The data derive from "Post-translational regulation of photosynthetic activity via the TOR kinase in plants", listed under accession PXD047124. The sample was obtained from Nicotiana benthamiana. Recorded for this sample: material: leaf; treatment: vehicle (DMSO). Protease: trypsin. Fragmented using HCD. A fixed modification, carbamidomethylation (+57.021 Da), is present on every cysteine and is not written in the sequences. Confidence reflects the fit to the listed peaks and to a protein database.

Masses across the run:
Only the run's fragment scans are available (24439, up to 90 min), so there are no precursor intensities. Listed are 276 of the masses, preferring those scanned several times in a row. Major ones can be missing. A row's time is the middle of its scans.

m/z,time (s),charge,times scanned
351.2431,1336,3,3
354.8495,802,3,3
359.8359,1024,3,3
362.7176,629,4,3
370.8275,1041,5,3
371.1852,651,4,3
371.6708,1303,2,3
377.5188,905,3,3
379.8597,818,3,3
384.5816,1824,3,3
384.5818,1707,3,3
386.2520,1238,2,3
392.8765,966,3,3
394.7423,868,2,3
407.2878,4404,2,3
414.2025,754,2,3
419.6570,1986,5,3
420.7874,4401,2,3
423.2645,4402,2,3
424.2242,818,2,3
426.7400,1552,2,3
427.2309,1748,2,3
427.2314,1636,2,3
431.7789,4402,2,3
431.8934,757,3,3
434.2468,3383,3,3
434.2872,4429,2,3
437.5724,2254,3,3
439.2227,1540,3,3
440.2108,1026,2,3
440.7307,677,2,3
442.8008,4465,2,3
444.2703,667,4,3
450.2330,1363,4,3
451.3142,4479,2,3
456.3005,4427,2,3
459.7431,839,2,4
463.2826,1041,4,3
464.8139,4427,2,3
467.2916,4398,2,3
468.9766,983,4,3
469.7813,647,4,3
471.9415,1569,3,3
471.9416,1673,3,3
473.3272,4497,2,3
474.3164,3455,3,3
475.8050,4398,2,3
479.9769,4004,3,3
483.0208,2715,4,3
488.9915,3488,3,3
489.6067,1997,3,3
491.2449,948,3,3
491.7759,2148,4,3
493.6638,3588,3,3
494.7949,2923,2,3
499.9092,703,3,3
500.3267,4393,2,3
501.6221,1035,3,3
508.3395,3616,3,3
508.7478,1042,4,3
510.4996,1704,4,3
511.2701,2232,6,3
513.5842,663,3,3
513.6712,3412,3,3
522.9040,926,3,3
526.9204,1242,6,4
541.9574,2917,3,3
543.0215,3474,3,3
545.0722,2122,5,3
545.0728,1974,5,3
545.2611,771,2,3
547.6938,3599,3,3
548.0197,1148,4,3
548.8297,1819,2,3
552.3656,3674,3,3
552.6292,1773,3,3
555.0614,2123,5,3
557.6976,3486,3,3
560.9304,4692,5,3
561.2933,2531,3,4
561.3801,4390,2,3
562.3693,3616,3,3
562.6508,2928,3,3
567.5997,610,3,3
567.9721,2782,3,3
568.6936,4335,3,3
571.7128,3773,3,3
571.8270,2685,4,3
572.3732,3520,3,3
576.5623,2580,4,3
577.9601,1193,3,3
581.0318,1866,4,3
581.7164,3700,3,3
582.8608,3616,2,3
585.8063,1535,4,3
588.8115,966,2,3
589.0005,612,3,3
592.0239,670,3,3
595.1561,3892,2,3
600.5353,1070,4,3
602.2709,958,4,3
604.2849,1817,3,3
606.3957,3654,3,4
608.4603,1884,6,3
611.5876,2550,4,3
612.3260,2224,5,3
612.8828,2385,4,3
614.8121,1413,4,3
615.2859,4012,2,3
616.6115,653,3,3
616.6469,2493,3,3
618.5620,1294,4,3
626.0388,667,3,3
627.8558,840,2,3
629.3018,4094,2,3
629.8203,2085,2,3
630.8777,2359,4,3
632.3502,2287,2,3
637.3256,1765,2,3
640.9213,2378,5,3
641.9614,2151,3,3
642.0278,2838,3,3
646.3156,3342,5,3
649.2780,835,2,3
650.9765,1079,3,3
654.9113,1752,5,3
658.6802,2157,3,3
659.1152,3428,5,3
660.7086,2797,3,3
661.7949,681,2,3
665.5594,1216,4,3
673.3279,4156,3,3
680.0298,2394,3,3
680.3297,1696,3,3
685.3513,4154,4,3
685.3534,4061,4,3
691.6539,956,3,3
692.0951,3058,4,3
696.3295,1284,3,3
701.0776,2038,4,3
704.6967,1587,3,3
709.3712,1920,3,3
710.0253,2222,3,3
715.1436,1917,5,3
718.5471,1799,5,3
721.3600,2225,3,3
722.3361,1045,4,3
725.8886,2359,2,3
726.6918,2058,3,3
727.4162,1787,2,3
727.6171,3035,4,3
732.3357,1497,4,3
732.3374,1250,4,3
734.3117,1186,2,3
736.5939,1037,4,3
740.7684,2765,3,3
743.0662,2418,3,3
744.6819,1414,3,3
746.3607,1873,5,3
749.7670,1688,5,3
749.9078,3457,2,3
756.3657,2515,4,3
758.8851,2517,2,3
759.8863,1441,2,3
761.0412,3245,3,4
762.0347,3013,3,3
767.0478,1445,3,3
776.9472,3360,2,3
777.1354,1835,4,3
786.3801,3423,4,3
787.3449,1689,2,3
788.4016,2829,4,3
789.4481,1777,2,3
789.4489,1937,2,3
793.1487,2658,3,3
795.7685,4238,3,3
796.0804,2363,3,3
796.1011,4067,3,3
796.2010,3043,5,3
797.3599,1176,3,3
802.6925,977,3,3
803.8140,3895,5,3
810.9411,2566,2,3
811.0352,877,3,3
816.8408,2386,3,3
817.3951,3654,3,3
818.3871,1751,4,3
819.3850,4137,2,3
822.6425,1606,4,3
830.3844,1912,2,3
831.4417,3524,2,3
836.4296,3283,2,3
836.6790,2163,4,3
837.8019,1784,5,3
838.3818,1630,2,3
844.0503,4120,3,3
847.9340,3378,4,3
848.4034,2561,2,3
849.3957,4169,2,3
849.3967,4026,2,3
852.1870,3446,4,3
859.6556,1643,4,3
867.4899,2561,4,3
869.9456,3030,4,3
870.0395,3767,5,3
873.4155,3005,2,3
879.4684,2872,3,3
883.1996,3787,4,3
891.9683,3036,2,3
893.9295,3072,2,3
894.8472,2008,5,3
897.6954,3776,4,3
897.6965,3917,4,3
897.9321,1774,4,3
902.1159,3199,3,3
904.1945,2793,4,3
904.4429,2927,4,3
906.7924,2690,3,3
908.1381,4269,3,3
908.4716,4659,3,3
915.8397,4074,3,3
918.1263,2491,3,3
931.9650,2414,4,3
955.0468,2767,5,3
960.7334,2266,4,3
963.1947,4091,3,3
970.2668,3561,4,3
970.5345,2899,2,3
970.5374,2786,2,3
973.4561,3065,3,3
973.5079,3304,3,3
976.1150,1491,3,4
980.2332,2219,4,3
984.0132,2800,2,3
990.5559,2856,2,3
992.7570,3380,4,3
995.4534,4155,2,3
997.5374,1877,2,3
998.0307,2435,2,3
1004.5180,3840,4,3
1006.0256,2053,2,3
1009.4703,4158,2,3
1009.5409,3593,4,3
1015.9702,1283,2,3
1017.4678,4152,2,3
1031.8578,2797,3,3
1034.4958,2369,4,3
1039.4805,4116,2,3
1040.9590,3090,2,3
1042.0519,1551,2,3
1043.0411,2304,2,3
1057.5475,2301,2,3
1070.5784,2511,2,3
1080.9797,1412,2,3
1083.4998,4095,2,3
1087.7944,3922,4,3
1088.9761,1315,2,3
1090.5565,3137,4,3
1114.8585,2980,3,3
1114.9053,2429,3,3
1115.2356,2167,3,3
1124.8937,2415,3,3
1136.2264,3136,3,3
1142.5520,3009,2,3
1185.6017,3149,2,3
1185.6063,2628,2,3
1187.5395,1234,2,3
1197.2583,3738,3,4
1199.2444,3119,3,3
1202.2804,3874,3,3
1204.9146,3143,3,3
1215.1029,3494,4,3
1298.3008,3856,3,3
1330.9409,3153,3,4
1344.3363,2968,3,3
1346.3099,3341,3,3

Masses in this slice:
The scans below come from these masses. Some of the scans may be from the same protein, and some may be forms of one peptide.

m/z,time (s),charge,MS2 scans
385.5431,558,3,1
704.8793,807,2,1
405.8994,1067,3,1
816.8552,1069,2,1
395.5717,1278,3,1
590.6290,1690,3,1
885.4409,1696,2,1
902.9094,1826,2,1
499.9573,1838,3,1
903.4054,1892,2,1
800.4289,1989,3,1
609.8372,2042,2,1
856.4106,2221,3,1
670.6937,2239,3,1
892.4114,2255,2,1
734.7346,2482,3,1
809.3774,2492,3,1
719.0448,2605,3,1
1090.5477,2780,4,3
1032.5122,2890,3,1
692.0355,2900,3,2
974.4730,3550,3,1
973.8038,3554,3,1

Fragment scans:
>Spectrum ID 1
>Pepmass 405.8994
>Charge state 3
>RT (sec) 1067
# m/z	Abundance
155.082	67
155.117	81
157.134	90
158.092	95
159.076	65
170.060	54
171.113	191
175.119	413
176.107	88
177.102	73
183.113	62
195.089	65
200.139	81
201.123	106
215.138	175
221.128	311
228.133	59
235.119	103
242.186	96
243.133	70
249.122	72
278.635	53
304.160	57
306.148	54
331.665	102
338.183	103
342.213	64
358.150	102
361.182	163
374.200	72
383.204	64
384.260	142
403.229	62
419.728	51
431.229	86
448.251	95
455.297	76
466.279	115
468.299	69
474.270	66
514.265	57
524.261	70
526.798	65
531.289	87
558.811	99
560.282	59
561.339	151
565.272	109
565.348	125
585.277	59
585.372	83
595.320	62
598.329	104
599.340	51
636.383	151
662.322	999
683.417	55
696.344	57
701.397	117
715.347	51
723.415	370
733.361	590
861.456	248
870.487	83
Suggested sequence: VAALKAPGFGER (50%) or VAAIKAPGFGER (50%)
The sequence fits with Ile and with Leu.
From: Chaperonin 60 subunit beta 2, chloroplastic (LOC104237729, A0A1U7XDU4, Nicotiana sylvestris)
Matched peaks, assuming the first: 155.082: int. PG | 158.092: y1-NH3 | 171.113: b2 | 175.119: y1 | 200.139: int. KA | 242.186: int. LK | 304.160: y2 | 331.665: y6 2+ | 361.182: y3 | 384.260: int. AALK | 431.229: y8 2+ | 448.251: b10-NH3 2+ | 558.811: y11 2+ | 565.272: y5 | 662.322: y6 | 715.347: y7-H2O | 733.361: y7 | 861.456: y8
Probably co-isolated: LETFSAVYRK, charge 3, m/z 405.22; its peaks: 243.133: b2 | 466.279: y3 | 565.348: y4 | 636.383: y5 | 723.415: y6

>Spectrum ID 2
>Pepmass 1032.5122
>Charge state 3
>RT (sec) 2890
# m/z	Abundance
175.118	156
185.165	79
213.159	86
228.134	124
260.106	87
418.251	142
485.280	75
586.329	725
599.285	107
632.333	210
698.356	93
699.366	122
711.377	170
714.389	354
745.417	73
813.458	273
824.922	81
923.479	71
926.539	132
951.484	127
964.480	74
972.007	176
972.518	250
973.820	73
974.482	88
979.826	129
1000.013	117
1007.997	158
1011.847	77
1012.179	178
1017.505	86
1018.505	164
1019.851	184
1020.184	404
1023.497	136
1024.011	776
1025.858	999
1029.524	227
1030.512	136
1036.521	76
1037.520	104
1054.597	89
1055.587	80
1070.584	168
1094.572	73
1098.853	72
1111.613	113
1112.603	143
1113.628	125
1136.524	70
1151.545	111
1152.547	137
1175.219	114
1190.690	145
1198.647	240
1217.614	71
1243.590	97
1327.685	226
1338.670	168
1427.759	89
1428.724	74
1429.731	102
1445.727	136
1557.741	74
Suggested sequence: not identified

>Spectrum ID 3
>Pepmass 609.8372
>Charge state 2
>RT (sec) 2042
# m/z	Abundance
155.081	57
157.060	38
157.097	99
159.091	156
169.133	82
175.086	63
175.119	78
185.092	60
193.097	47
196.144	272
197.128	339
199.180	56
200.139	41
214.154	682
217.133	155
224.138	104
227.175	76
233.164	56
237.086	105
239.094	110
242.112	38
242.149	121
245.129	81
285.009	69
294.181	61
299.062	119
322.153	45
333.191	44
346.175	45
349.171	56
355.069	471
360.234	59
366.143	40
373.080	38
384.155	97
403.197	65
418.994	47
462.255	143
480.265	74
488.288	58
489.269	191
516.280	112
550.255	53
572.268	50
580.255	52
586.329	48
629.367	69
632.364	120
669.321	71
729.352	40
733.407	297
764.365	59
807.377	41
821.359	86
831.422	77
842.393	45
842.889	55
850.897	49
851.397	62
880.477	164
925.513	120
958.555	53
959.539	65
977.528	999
Suggested sequence: QIPFTGILSN[Deamidated]K (98%)
From: Pectin acetylesterase (LOC104250167, A0A1U7YLV4, Nicotiana sylvestris)
Matched peaks: 214.154: a2 | 224.138: b2-H2O | 242.149: b2 | 346.175: int. PFT | 349.171: y3 | 403.197: int. PFTG | 462.255: y4 | 480.265: y9-H2O 2+ | 489.269: y9 2+ | 516.280: int. PFTGI | 629.367: int. PFTGIL | 632.364: y6 | 733.407: y7 | 880.477: y8 | 977.528: y9

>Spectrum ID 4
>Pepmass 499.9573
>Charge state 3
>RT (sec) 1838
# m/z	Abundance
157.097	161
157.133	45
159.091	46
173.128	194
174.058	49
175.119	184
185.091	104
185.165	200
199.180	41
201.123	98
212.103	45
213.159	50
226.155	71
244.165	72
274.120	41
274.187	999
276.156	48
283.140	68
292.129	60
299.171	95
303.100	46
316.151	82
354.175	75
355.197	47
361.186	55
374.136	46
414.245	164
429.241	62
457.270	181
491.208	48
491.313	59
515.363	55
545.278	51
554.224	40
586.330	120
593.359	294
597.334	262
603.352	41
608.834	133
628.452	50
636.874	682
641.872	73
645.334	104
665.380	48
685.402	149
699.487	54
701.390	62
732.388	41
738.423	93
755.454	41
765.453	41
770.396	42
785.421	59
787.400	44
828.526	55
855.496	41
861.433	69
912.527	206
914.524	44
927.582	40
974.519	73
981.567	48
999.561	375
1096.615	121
Suggested sequence: GAPSGFILPIRDVR (95%)
From: Formate--tetrahydrofolate ligase (LOC107830687, A0A1S4DK81, Nicotiana tabacum)
Matched peaks: 175.119: y1 | 274.120: int. SGF-H2O | 274.187: y2 | 292.129: int. SGF | 457.270: y12 3+ | 491.313: y8 2+ | 593.359: y10 2+ | 636.874: y11 2+ | 685.402: y12 2+ | 738.423: y6-NH3 | 755.454: y6

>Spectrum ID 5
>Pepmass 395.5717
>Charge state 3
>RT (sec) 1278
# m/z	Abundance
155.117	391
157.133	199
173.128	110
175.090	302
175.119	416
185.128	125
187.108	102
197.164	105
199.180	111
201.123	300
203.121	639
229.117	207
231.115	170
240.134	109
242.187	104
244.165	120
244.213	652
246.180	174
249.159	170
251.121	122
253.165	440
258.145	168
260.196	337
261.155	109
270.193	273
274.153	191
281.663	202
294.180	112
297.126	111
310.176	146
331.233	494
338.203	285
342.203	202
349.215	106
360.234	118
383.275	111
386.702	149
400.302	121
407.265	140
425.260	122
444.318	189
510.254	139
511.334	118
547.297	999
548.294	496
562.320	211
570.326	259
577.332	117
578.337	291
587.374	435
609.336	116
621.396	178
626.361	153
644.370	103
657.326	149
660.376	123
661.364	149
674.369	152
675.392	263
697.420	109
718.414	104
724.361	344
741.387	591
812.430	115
Suggested sequence: IRLQDDIAIK (99%)
From: ATP synthase protein MI25 (orf25(atp4), Q5MA26, Nicotiana tabacum)
Matched peaks: 242.187: y2-H2O | 253.165: b2-NH3 | 260.196: y2 | 270.193: b2 | 331.233: y3 | 383.275: b3 | 444.318: y4 | 511.334: b4 | 609.336: b5-NH3 | 626.361: b5 | 674.369: y6 | 724.361: b6-NH3 | 741.387: b6

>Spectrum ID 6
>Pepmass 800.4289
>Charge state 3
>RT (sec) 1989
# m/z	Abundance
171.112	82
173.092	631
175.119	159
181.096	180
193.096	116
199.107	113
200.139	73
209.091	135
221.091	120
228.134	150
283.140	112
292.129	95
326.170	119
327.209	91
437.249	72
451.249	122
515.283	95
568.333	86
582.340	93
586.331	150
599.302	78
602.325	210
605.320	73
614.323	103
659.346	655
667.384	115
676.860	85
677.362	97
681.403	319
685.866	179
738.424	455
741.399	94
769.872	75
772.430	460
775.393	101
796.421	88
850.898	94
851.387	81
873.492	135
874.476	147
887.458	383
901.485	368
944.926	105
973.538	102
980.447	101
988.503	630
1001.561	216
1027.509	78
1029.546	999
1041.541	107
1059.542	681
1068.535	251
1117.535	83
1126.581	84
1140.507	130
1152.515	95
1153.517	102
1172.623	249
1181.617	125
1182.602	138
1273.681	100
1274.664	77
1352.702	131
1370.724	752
Suggested sequence: GRIPSAVGYQPTLATDLGGLQER (99%)
From: ATP synthase subunit beta (LOC104222954, A0A1U7W1V5, Nicotiana sylvestris)
Matched peaks: 171.112: int. AV | 173.092: int. AT | 175.119: y1 | 181.096: int. PT-H2O | 193.096: int. GY-CO | 199.107: int. PT | 221.091: int. GY | 228.134: int. AVG | 292.129: int. YQ | 327.209: b3 | 451.249: b9 2+ | 582.340: b6 | 599.302: int. PTLATD | 602.325: y5 | 605.320: b12-H2O 2+ | 614.323: b12 2+ | 659.346: y6 | 676.860: y13-H2O 2+ | 677.362: y13-H2O 2+ isotope | 681.403: b7 | 685.866: y13 2+ | 738.424: b8 | 772.430: y7 | 873.492: a9 | 887.458: y8 | 901.485: b9 | 988.503: y9 | 1029.546: b10 | 1059.542: y10 | 1172.623: y11 | 1273.681: y12 | 1352.702: y13-H2O | 1370.724: y13

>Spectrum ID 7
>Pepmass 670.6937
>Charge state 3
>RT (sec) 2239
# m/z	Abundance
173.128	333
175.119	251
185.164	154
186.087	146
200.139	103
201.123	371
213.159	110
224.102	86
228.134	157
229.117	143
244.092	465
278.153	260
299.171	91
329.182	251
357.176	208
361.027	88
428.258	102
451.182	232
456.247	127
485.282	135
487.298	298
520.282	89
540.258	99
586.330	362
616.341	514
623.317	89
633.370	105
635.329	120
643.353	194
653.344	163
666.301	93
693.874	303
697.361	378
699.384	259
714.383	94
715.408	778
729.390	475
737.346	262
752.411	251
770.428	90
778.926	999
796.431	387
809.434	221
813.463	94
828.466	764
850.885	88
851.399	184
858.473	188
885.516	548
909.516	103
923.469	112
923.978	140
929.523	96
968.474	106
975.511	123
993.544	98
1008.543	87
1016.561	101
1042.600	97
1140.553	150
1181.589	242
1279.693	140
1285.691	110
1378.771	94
Suggested sequence: MGHITIVGPSMGIVEAQLR with an M+1 precursor (99%)
From: phosphoribosylaminoimidazole carboxylase (LOC104210402, A0A1U7UXY1, Nicotiana sylvestris)
Matched peaks: 175.119: y1 | 487.298: y4 | 540.258: b5 | 616.341: y5 | 635.329: b6-H2O | 653.344: b6 | 715.408: y6 | 752.411: b7 | 809.434: b8 | 885.516: y8 | 975.511: b10-H2O | 1016.561: y9 | 1181.589: b12

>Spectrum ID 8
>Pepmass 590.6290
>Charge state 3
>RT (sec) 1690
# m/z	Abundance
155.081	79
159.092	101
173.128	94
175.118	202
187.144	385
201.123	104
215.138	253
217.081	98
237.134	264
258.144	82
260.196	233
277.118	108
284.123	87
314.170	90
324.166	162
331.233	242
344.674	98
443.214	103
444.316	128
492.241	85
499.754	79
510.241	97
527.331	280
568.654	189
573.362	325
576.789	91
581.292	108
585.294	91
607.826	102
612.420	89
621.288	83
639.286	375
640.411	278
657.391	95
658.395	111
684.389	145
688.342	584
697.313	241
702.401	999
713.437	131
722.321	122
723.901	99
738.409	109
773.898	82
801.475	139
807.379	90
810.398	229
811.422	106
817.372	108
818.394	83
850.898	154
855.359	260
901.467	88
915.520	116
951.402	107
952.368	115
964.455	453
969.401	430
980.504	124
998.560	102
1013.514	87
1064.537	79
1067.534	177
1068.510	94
Suggested sequence: VHSWETDNVEEIALK (75%) or anything else (25%)
Matched peaks: 159.092: immonium W | 217.081: int. TD | 237.134: b2 | 260.196: y2 | 314.170: int. EIA | 324.166: b3 | 331.233: y3 | 443.214: int. EEIA | 444.316: y4 | 492.241: b4-H2O | 510.241: b4 | 573.362: y5 | 639.286: b5 | 684.389: y6-H2O | 702.401: y6 | 722.321: b6-H2O | 801.475: y7 | 855.359: b7 | 915.520: y8 | 951.402: b8-H2O | 952.368: b8-NH3 | 969.401: b8 | 1013.514: y9-NH3

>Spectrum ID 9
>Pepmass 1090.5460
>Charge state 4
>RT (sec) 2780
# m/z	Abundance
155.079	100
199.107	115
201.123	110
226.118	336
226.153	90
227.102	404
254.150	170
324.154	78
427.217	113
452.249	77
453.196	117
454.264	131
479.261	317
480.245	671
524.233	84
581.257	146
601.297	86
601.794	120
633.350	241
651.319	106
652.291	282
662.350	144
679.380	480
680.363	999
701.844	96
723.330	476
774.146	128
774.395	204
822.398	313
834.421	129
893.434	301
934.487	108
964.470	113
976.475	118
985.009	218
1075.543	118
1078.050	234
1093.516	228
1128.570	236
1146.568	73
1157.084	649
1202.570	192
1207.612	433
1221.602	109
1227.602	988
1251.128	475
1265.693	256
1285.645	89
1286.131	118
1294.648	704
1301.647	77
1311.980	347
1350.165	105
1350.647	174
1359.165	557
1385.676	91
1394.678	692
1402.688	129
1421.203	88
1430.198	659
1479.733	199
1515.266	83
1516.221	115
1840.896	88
Suggested sequence: no reliable match

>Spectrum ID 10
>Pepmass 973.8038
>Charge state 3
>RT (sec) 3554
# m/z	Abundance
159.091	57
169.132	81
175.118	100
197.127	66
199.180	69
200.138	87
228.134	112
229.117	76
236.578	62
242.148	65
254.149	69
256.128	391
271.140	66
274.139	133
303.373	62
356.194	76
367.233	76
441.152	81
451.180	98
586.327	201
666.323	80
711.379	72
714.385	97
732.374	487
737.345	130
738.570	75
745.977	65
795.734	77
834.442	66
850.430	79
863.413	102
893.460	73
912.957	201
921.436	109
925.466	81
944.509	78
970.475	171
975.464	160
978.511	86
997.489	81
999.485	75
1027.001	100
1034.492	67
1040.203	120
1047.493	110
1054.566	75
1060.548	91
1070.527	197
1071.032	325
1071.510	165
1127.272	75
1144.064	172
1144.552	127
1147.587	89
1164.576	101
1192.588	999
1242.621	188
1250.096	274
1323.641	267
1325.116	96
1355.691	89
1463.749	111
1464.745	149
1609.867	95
Suggested sequence: SSVFDPFSIDVFDPFRELGFPGSNSR (90%)
From: 17.6 kDa class I heat shock protein-like (LOC142163600, A0AC58RW90, Nicotiana tabacum)
Matched peaks: 175.118: y1 | 229.117: int. ID | 256.128: b3-H2O | 274.139: b3 | 732.374: y13 2+ | 863.413: y15 2+ | 912.957: y16 2+ | 970.475: y17 2+ | 1027.001: y18 2+ | 1070.527: y19 2+ | 1071.032: y19 2+ isotope | 1144.064: y20 2+ | 1192.588: y21 2+ | 1250.096: y22 2+ | 1323.641: y23 2+ | 1463.749: y13 | 1464.745: y13 isotope

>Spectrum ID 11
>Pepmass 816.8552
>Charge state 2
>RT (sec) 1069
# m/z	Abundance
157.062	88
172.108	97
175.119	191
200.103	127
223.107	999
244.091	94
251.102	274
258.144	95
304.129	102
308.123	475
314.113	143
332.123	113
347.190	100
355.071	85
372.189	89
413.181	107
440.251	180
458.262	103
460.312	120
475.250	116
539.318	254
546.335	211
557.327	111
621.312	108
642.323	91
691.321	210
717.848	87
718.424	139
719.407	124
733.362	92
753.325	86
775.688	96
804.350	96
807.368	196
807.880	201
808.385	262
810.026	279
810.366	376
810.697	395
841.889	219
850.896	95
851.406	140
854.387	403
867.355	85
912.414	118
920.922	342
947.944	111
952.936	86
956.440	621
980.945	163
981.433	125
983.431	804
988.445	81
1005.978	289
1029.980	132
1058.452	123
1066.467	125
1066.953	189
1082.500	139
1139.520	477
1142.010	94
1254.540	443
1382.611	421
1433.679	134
Suggested sequence: SYGADGVEYSEQAEK (99%)
From: Formate--tetrahydrofolate ligase (LOC107830687, A0A1S4DK81, Nicotiana tabacum)
Matched peaks: 223.107: a2 | 244.091: int. GAD | 251.102: b2 | 258.144: y2-H2O | 308.123: b3 | 347.190: y3 | 475.250: y4 | 691.321: y6 | 854.387: y7 | 983.431: y8 | 1082.500: y9 | 1139.520: y10 | 1254.540: y11 | 1382.611: y13

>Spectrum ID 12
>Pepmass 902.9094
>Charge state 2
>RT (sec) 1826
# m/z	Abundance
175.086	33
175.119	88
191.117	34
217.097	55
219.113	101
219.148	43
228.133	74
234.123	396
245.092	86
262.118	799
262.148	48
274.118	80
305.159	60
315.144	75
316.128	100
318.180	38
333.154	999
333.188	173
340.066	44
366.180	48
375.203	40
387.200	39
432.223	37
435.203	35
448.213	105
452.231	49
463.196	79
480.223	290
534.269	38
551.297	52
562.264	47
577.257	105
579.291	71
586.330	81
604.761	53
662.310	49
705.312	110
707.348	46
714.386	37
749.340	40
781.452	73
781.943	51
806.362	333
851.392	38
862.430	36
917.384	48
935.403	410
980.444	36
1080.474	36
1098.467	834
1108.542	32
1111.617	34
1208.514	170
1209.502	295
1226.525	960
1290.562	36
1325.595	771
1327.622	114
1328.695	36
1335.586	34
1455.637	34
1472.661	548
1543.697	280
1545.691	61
Suggested sequence: NFAFVQYETQEDASR (99%)
From: Serine/arginine-rich splicing factor RS31-like isoform X1 (LOC104215740, A0A1U7VPW1, Nicotiana sylvestris)
Matched peaks: 175.119: y1 | 191.117: int. FA-CO | 219.113: int. FA | 228.133: int. VQ | 234.123: a2 | 245.092: b2-NH3 | 262.118: b2 | 262.148: y2 | 305.159: a3 | 315.144: b3-H2O | 316.128: b3-NH3 | 318.180: int. AFV | 333.154: b3 | 333.188: y3 | 366.180: int. FAF | 375.203: int. FVQ | 448.213: y4 | 452.231: a4 | 463.196: b4-NH3 | 480.223: b4 | 551.297: a5 | 562.264: b5-NH3 | 577.257: y5 | 579.291: b5 | 604.761: y10-H2O 2+ | 705.312: y6 | 707.348: b6 | 806.362: y7 | 917.384: y8-H2O | 935.403: y8 | 1098.467: y9 | 1208.514: y10-H2O | 1209.502: y10-NH3 | 1226.525: y10 | 1325.595: y11 | 1455.637: y12-NH3

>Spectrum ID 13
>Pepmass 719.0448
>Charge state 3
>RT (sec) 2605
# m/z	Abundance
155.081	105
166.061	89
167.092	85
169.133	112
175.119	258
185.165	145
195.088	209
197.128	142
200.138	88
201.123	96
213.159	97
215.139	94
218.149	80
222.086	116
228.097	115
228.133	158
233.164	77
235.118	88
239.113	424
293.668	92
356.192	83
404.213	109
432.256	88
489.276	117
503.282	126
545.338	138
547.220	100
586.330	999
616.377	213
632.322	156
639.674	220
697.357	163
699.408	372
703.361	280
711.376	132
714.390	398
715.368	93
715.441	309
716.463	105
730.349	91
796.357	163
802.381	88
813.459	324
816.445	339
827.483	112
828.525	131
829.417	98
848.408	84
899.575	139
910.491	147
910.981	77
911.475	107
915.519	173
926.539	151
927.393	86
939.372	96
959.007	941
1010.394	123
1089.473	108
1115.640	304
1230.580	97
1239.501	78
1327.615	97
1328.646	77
Suggested sequence: no peptide assigned

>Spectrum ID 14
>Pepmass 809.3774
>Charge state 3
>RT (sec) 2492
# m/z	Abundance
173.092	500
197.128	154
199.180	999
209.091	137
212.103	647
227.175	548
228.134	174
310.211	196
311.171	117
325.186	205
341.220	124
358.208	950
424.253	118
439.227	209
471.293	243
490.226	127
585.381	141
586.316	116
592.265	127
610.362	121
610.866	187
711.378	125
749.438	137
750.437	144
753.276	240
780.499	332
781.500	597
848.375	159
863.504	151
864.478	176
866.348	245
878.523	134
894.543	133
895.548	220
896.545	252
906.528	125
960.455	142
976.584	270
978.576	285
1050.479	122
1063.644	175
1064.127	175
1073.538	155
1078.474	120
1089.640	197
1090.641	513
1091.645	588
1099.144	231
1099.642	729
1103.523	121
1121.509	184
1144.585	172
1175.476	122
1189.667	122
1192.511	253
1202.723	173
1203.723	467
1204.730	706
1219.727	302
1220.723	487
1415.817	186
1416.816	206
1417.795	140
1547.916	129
Suggested sequence: unknown

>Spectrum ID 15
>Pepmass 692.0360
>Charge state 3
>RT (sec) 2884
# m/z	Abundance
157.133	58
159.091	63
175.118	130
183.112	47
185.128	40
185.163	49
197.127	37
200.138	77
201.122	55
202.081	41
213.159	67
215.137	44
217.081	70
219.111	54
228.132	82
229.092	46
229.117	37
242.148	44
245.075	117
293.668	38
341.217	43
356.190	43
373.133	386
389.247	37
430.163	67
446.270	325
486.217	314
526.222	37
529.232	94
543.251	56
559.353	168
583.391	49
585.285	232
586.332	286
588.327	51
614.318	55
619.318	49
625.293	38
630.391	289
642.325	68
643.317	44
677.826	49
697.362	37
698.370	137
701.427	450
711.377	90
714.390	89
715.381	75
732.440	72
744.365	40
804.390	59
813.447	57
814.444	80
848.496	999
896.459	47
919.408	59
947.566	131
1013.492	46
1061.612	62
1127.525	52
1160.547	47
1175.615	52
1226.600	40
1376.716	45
Suggested sequence: DEQLVISNNNVFAALGTLR (99%)
From: Eukaryotic translation initiation factor 3 subunit J-A-like (LOC104231997, A0A1U7X149, Nicotiana sylvestris)
Matched peaks: 157.133: int. AL-CO | 175.118: y1 | 183.112: int. IS-H2O | 185.128: int. AL | 185.163: int. LV-CO | 197.127: int. TL-H2O | 201.122: int. IS | 202.081: int. SN | 213.159: int. LV | 215.137: int. TL | 217.081: a2 | 219.111: int. FA | 229.092: int. NN | 242.148: int. QL | 245.075: b2 | 341.217: int. QLV | 373.133: b3 | 389.247: y3 | 430.163: int. SNNN | 446.270: y4 | 486.217: b4 | 559.353: y5 | 585.285: b5 | 588.327: y11 2+ | 630.391: y6 | 698.370: b6 | 701.427: y7 | 848.496: y8 | 947.566: y9 | 1013.492: b9 | 1061.612: y10 | 1127.525: b10 | 1226.600: b11 | 1376.716: y13

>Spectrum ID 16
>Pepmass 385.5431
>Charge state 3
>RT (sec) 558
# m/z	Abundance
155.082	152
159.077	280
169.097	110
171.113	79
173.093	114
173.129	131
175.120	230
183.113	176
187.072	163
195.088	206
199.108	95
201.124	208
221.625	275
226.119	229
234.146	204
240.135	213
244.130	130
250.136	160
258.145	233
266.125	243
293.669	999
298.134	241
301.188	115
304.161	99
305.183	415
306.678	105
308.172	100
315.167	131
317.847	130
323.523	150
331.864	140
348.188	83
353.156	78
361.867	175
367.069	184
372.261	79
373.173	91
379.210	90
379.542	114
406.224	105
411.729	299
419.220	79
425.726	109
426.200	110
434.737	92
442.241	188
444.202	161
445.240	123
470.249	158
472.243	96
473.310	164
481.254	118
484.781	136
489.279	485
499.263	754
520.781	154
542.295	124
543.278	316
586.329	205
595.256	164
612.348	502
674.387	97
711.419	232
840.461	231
Suggested sequence: ADKEVLGHASK (99%)
From: Chaperonin 60 subunit beta 2, chloroplastic (LOC104237729, A0A1U7XDU4, Nicotiana sylvestris)
Matched peaks: 159.077: a2 | 171.113: int. LG | 187.072: b2 | 195.088: int. GH | 221.625: y4 2+ | 234.146: y2 | 240.135: int. KE-H2O | 244.130: int. DK | 250.136: y5 2+ | 258.145: int. KE | 266.125: int. GHA | 305.183: y3 | 306.678: y6 2+ | 308.172: int. LGH | 315.167: b3 | 323.523: y9 3+ | 348.188: b7-H2O 2+ | 353.156: int. GHAS | 361.867: y10 3+ | 373.173: int. DKE | 379.210: int. LGHA | 379.542: parent-H2O 3+ | 411.729: y8-H2O 2+ | 425.726: b8 2+ | 426.200: b4-H2O | 442.241: y4 | 472.243: int. DKEV | 481.254: y5-H2O | 484.781: y9 2+ | 499.263: y5 | 542.295: y10 2+ | 543.278: b5 | 612.348: y6 | 711.419: y7 | 840.461: y8

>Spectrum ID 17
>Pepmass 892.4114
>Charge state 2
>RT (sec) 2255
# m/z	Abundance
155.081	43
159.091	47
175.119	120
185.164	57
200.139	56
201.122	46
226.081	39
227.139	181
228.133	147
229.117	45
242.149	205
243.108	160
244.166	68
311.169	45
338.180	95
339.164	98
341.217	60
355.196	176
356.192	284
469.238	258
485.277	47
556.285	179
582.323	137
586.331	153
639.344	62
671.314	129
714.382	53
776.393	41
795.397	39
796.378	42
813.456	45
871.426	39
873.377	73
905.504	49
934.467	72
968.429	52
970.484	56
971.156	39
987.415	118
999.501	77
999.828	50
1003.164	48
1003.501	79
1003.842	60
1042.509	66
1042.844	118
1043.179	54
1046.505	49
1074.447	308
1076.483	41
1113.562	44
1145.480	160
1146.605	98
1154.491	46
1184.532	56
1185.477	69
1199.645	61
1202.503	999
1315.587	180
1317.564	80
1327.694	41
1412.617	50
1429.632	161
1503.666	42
Suggested sequence: [Acetyl]-ALQNIGASNSDDAFYR (90%)
From: Eukaryotic translation initiation factor 5-like (LOC104221886, A0A1U7VY84, Nicotiana sylvestris)
Matched peaks: 175.119: y1 | 200.139: int. NI-CO | 227.139: b2 | 228.133: int. NI | 242.149: int. LQ | 243.108: int. QN | 338.180: y2 | 355.196: b3 | 356.192: int. LQN | 469.238: b4 | 556.285: y4 | 582.323: b5 | 639.344: b6 | 671.314: y5 | 873.377: y7 | 987.415: y8 | 1074.447: y9 | 1145.480: y10 | 1185.477: y11-NH3 | 1202.503: y11 | 1315.587: y12 | 1429.632: y13

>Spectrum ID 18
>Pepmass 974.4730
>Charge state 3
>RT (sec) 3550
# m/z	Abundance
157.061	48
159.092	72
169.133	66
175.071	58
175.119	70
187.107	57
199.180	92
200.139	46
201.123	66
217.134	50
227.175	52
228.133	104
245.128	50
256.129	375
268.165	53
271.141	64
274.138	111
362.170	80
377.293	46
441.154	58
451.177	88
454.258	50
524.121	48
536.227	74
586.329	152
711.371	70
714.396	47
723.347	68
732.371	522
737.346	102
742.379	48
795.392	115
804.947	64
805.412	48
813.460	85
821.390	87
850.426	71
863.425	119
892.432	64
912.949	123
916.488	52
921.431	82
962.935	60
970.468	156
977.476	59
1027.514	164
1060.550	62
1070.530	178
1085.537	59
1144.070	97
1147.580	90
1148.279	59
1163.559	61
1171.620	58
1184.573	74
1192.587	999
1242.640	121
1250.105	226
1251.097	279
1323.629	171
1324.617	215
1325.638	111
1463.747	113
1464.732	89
Suggested sequence: SSVFDPFSIDVFDPFRELGFPGSNSR with an M+2 precursor (90%)
From: 17.6 kDa class I heat shock protein-like (LOC142163600, A0AC58RW90, Nicotiana tabacum)
Matched peaks: 157.061: b2-H2O | 175.071: b2 | 175.119: y1 | 187.107: int. SV | 201.123: int. SI | 245.128: y2-NH3 | 256.129: b3-H2O | 274.138: b3 | 362.170: int. VFD | 536.227: b5 | 732.371: y13 2+ | 821.390: y8 | 863.425: y15 2+ | 912.949: y16 2+ | 970.468: y17 2+ | 1070.530: y19 2+ | 1144.070: y20 2+ | 1192.587: y21 2+ | 1250.105: y22 2+ | 1323.629: y23 2+ | 1463.747: y13

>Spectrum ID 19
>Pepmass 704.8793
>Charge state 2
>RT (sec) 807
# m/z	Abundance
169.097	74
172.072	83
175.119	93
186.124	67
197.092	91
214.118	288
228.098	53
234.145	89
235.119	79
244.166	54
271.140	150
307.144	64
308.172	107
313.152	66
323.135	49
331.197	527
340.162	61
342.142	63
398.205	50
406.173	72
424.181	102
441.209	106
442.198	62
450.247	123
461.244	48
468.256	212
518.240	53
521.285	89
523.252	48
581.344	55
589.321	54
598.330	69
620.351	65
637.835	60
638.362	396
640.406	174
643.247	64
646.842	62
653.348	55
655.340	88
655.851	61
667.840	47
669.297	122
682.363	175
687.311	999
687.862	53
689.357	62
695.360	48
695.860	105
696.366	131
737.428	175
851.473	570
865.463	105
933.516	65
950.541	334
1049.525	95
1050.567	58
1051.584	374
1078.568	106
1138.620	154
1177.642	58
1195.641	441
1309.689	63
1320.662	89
Suggested sequence: VNGSTVNVGIHPSK (99%)
From: 60S ribosomal protein L26-1 (LOC104248057, A0A1U7YTL2, Nicotiana sylvestris)
Matched peaks: 172.072: int. NG | 186.124: a2 | 197.092: b2-NH3 | 214.118: b2 | 234.145: y2 | 235.119: int. HP | 271.140: b3 | 308.172: int. GIH | 331.197: y3 | 340.162: b4-H2O | 441.209: b5-H2O | 450.247: y4-H2O | 468.256: y4 | 581.344: y5 | 589.321: y12-H2O 2+ | 598.330: y12 2+ | 620.351: y6-H2O | 638.362: y6 | 655.340: y13 2+ | 696.366: parent-NH3 2+ | 737.428: y7 | 851.473: y8 | 933.516: y9-NH3 | 950.541: y9 | 1050.567: a11 | 1051.584: y10 | 1078.568: b11 | 1138.620: y11 | 1177.642: y12-H2O | 1195.641: y12 | 1309.689: y13

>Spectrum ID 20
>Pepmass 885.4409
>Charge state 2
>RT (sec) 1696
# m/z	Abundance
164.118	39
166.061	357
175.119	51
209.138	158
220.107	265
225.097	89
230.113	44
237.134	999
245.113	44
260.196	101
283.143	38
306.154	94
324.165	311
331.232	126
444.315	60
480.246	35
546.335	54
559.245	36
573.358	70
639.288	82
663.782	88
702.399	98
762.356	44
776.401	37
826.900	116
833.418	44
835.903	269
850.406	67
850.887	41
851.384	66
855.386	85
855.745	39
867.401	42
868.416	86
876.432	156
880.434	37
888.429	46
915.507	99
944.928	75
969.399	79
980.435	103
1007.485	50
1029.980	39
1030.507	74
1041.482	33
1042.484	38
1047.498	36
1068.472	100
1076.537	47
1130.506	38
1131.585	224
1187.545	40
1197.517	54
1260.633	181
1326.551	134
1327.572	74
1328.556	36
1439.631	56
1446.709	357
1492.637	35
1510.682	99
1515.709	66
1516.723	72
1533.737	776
Suggested sequence: VHSWETDNVEEIALK (75%) or anything else (25%)
Matched peaks: 209.138: a2 | 225.097: int. HS | 237.134: b2 | 260.196: y2 | 306.154: b3-H2O | 324.165: b3 | 331.232: y3 | 444.315: y4 | 573.358: y5 | 639.288: b5 | 663.782: b11 2+ | 702.399: y6 | 826.900: y14-H2O 2+ | 835.903: y14 2+ | 876.432: parent-H2O 2+ | 915.507: y8 | 969.399: b8 | 1068.472: b9 | 1131.585: y10 | 1197.517: b10 | 1260.633: y11 | 1326.551: b11 | 1439.631: b12 | 1446.709: y12 | 1510.682: b13 | 1515.709: y13-H2O | 1516.723: y13-NH3 | 1533.737: y13

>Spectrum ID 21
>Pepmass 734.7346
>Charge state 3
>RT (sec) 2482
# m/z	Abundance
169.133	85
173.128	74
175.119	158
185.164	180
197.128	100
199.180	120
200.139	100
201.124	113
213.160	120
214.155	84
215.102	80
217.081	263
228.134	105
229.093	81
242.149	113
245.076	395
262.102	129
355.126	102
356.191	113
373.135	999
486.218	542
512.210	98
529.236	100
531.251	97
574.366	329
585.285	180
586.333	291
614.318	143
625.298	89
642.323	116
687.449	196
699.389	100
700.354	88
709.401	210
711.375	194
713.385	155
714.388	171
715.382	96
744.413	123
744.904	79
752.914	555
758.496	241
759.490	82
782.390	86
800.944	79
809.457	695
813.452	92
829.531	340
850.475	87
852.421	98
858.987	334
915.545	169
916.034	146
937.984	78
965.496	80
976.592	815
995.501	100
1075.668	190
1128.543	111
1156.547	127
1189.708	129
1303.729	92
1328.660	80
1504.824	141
Compared with scan 15, this peptide measures about 128.10 Da heavier. Recurring here: scan 15's b2, b3, b4 and b5. Shifted by that mass: that scan's y4 to 574.366 (y5 here), y5 to 687.449 (y6 here), y6 to 758.496 (y7 here), y7 to 829.531 (y8 here), y8 to 976.592 (y9 here).
Suggested sequence: DEQLVISNNNVFAALGTLRK (99%)
From: Eukaryotic translation initiation factor 3 subunit J-A-like (LOC104231997, A0A1U7X149, Nicotiana sylvestris)
Matched peaks: 173.128: int. IS-CO | 185.164: int. LV-CO | 200.139: y3-NH3 2+ | 201.124: int. IS | 213.160: int. LV | 214.155: int. QL-CO | 217.081: a2 | 229.093: int. NN | 242.149: int. QL | 245.076: b2 | 355.126: b3-H2O | 373.135: b3 | 486.218: b4 | 574.366: y5 | 585.285: b5 | 687.449: y6 | 709.401: y13 2+ | 744.413: y14-NH3 2+ | 752.914: y14 2+ | 758.496: y7 | 800.944: y15-NH3 2+ | 809.457: y15 2+ | 829.531: y8 | 850.475: y16-NH3 2+ | 858.987: y16 2+ | 915.545: y17 2+ | 976.592: y9 | 1075.668: y10 | 1189.708: y11 | 1303.729: y12 | 1504.824: y14

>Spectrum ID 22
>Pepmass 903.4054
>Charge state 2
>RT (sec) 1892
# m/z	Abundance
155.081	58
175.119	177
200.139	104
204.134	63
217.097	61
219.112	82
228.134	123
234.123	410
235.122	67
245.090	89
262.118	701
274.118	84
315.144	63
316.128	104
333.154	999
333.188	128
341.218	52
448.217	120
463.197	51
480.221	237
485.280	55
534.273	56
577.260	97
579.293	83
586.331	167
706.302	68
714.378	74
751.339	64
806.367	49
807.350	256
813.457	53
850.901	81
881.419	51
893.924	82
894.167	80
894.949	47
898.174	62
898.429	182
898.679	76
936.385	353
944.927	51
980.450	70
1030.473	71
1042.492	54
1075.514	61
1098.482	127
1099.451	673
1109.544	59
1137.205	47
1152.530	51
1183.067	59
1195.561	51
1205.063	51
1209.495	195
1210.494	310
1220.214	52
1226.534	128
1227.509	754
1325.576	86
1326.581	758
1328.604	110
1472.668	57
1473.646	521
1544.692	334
Relative to scan 12, the neutral mass is about 0.99 Da heavier. The peaks in common include scan 12's b2, b3, b4, b5, y1, y3, y4 and y5. Moved by the same mass: that scan's y6 to 706.302, y7 to 807.350, y8 to 936.385, y9 to 1099.451, y10 to 1227.509.
Suggested sequence: NFAFVQYETQ[Deamidated]EDASR (99%)
From: Serine/arginine-rich splicing factor RS31-like isoform X1 (LOC104215740, A0A1U7VPW1, Nicotiana sylvestris)
Matched peaks: 175.119: y1 | 200.139: int. VQ-CO | 219.112: int. FA | 228.134: int. VQ | 234.123: a2 | 245.090: b2-NH3 | 262.118: b2 | 315.144: b3-H2O | 316.128: b3-NH3 | 333.154: b3 | 333.188: y3 | 448.217: y4 | 463.197: b4-NH3 | 480.221: b4 | 577.260: y5 | 579.293: b5 | 706.302: y6 | 807.350: y7 | 936.385: y8 | 1099.451: y9 | 1209.495: y10-H2O | 1210.494: y10-NH3 | 1227.509: y10 | 1326.581: y11 | 1544.692: y13

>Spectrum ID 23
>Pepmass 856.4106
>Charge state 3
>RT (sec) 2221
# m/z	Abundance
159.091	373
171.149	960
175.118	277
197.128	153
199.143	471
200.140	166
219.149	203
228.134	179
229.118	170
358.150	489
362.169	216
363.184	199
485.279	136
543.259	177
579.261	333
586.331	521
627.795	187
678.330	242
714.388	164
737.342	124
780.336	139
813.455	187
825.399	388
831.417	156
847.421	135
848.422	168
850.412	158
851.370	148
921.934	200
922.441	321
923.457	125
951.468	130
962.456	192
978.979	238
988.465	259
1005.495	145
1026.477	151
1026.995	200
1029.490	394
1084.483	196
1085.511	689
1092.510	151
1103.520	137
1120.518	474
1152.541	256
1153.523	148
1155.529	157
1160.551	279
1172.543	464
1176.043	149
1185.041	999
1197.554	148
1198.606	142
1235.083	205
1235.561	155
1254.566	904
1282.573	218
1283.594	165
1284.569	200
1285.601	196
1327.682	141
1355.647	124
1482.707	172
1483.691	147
Suggested sequence: VVEGMQFDRGYISPYFVTDSEK (99%)
From: Chaperonin 60 subunit beta 2, chloroplastic (LOC104237729, A0A1U7XDU4, Nicotiana sylvestris)
Matched peaks: 171.149: a2 | 199.143: b2 | 229.118: int. VE | 363.184: y3 | 543.259: y9 2+ | 579.261: y5 | 678.330: y6 | 825.399: y7 | 831.417: y14 2+ | 850.412: parent-H2O 3+ | 962.456: y16 2+ | 988.465: y8 | 1026.477: y17 2+ | 1085.511: y9 | 1120.518: y19 2+ | 1155.529: y10-NH3 | 1172.543: y10 | 1176.043: y20-H2O 2+ | 1185.041: y20 2+ | 1282.573: b11 | 1482.707: b13

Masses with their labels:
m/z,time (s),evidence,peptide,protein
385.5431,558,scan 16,ADKEVLGHASK,"Chaperonin 60 subunit beta 2, chloroplastic (A0A1U7XDU4)"
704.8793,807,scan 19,VNGSTVNVGIHPSK,60S ribosomal protein L26-1 (A0A1U7YTL2)
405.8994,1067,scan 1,VAALKAPGFGER (I or L uncertain),"Chaperonin 60 subunit beta 2, chloroplastic (A0A1U7XDU4)"
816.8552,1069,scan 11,SYGADGVEYSEQAEK,Formate--tetrahydrofolate ligase (A0A1S4DK81)
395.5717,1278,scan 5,IRLQDDIAIK,orf25(atp4)
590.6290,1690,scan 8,VHSWETDNVEEIALK (uncertain),-
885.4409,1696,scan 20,VHSWETDNVEEIALK (uncertain),-
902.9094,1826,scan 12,NFAFVQYETQEDASR,Serine/arginine-rich splicing factor RS31-like isoform X1 (A0A1U7VPW1)
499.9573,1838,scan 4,GAPSGFILPIRDVR,Formate--tetrahydrofolate ligase (A0A1S4DK81)
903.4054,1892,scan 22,NFAFVQYETQ[Deamidated]EDASR,Serine/arginine-rich splicing factor RS31-like isoform X1 (A0A1U7VPW1)
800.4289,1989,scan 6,GRIPSAVGYQPTLATDLGGLQER,ATP synthase subunit beta (A0A1U7W1V5)
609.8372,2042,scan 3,QIPFTGILSN[Deamidated]K,Pectin acetylesterase (A0A1U7YLV4)
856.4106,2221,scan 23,VVEGMQFDRGYISPYFVTDSEK,"Chaperonin 60 subunit beta 2, chloroplastic (A0A1U7XDU4)"
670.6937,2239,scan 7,MGHITIVGPSMGIVEAQLR with an M+1 precursor,phosphoribosylaminoimidazole carboxylase (A0A1U7UXY1)
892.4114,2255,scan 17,[Acetyl]-ALQNIGASNSDDAFYR,Eukaryotic translation initiation factor 5-like (A0A1U7VY84)
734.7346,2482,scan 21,DEQLVISNNNVFAALGTLRK,Eukaryotic translation initiation factor 3 subunit J-A-like (A0A1U7X149)
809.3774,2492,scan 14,unknown,-
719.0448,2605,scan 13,unknown,-
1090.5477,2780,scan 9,unknown,-
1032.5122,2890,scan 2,unknown,-
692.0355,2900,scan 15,DEQLVISNNNVFAALGTLR,Eukaryotic translation initiation factor 3 subunit J-A-like (A0A1U7X149)
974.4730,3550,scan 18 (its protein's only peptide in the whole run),SSVFDPFSIDVFDPFRELGFPGSNSR with an M+2 precursor,17.6 kDa class I heat shock protein-like (A0AC58RW90) (rests on one peptide)
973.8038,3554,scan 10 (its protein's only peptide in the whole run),SSVFDPFSIDVFDPFRELGFPGSNSR,17.6 kDa class I heat shock protein-like (A0AC58RW90) (rests on one peptide)

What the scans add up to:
- Scans 1, 16 and 23: 3 peptides of Chaperonin 60 subunit beta 2, chloroplastic (LOC104237729, A0A1U7XDU4, Nicotiana sylvestris). These scans cover residues 242-263, 326-337 and 365-375 of its 599 residues.
- Scans 4 and 11: 2 peptides of Formate--tetrahydrofolate ligase (LOC107830687, A0A1S4DK81, Nicotiana tabacum). These scans cover residues 532-546 and 578-591 of its 634 residues.
- Scans 15 and 21: 2 peptides of Eukaryotic translation initiation factor 3 subunit J-A-like (LOC104231997, A0A1U7X149, Nicotiana sylvestris). These scans cover residues 9-28 of its 321 residues.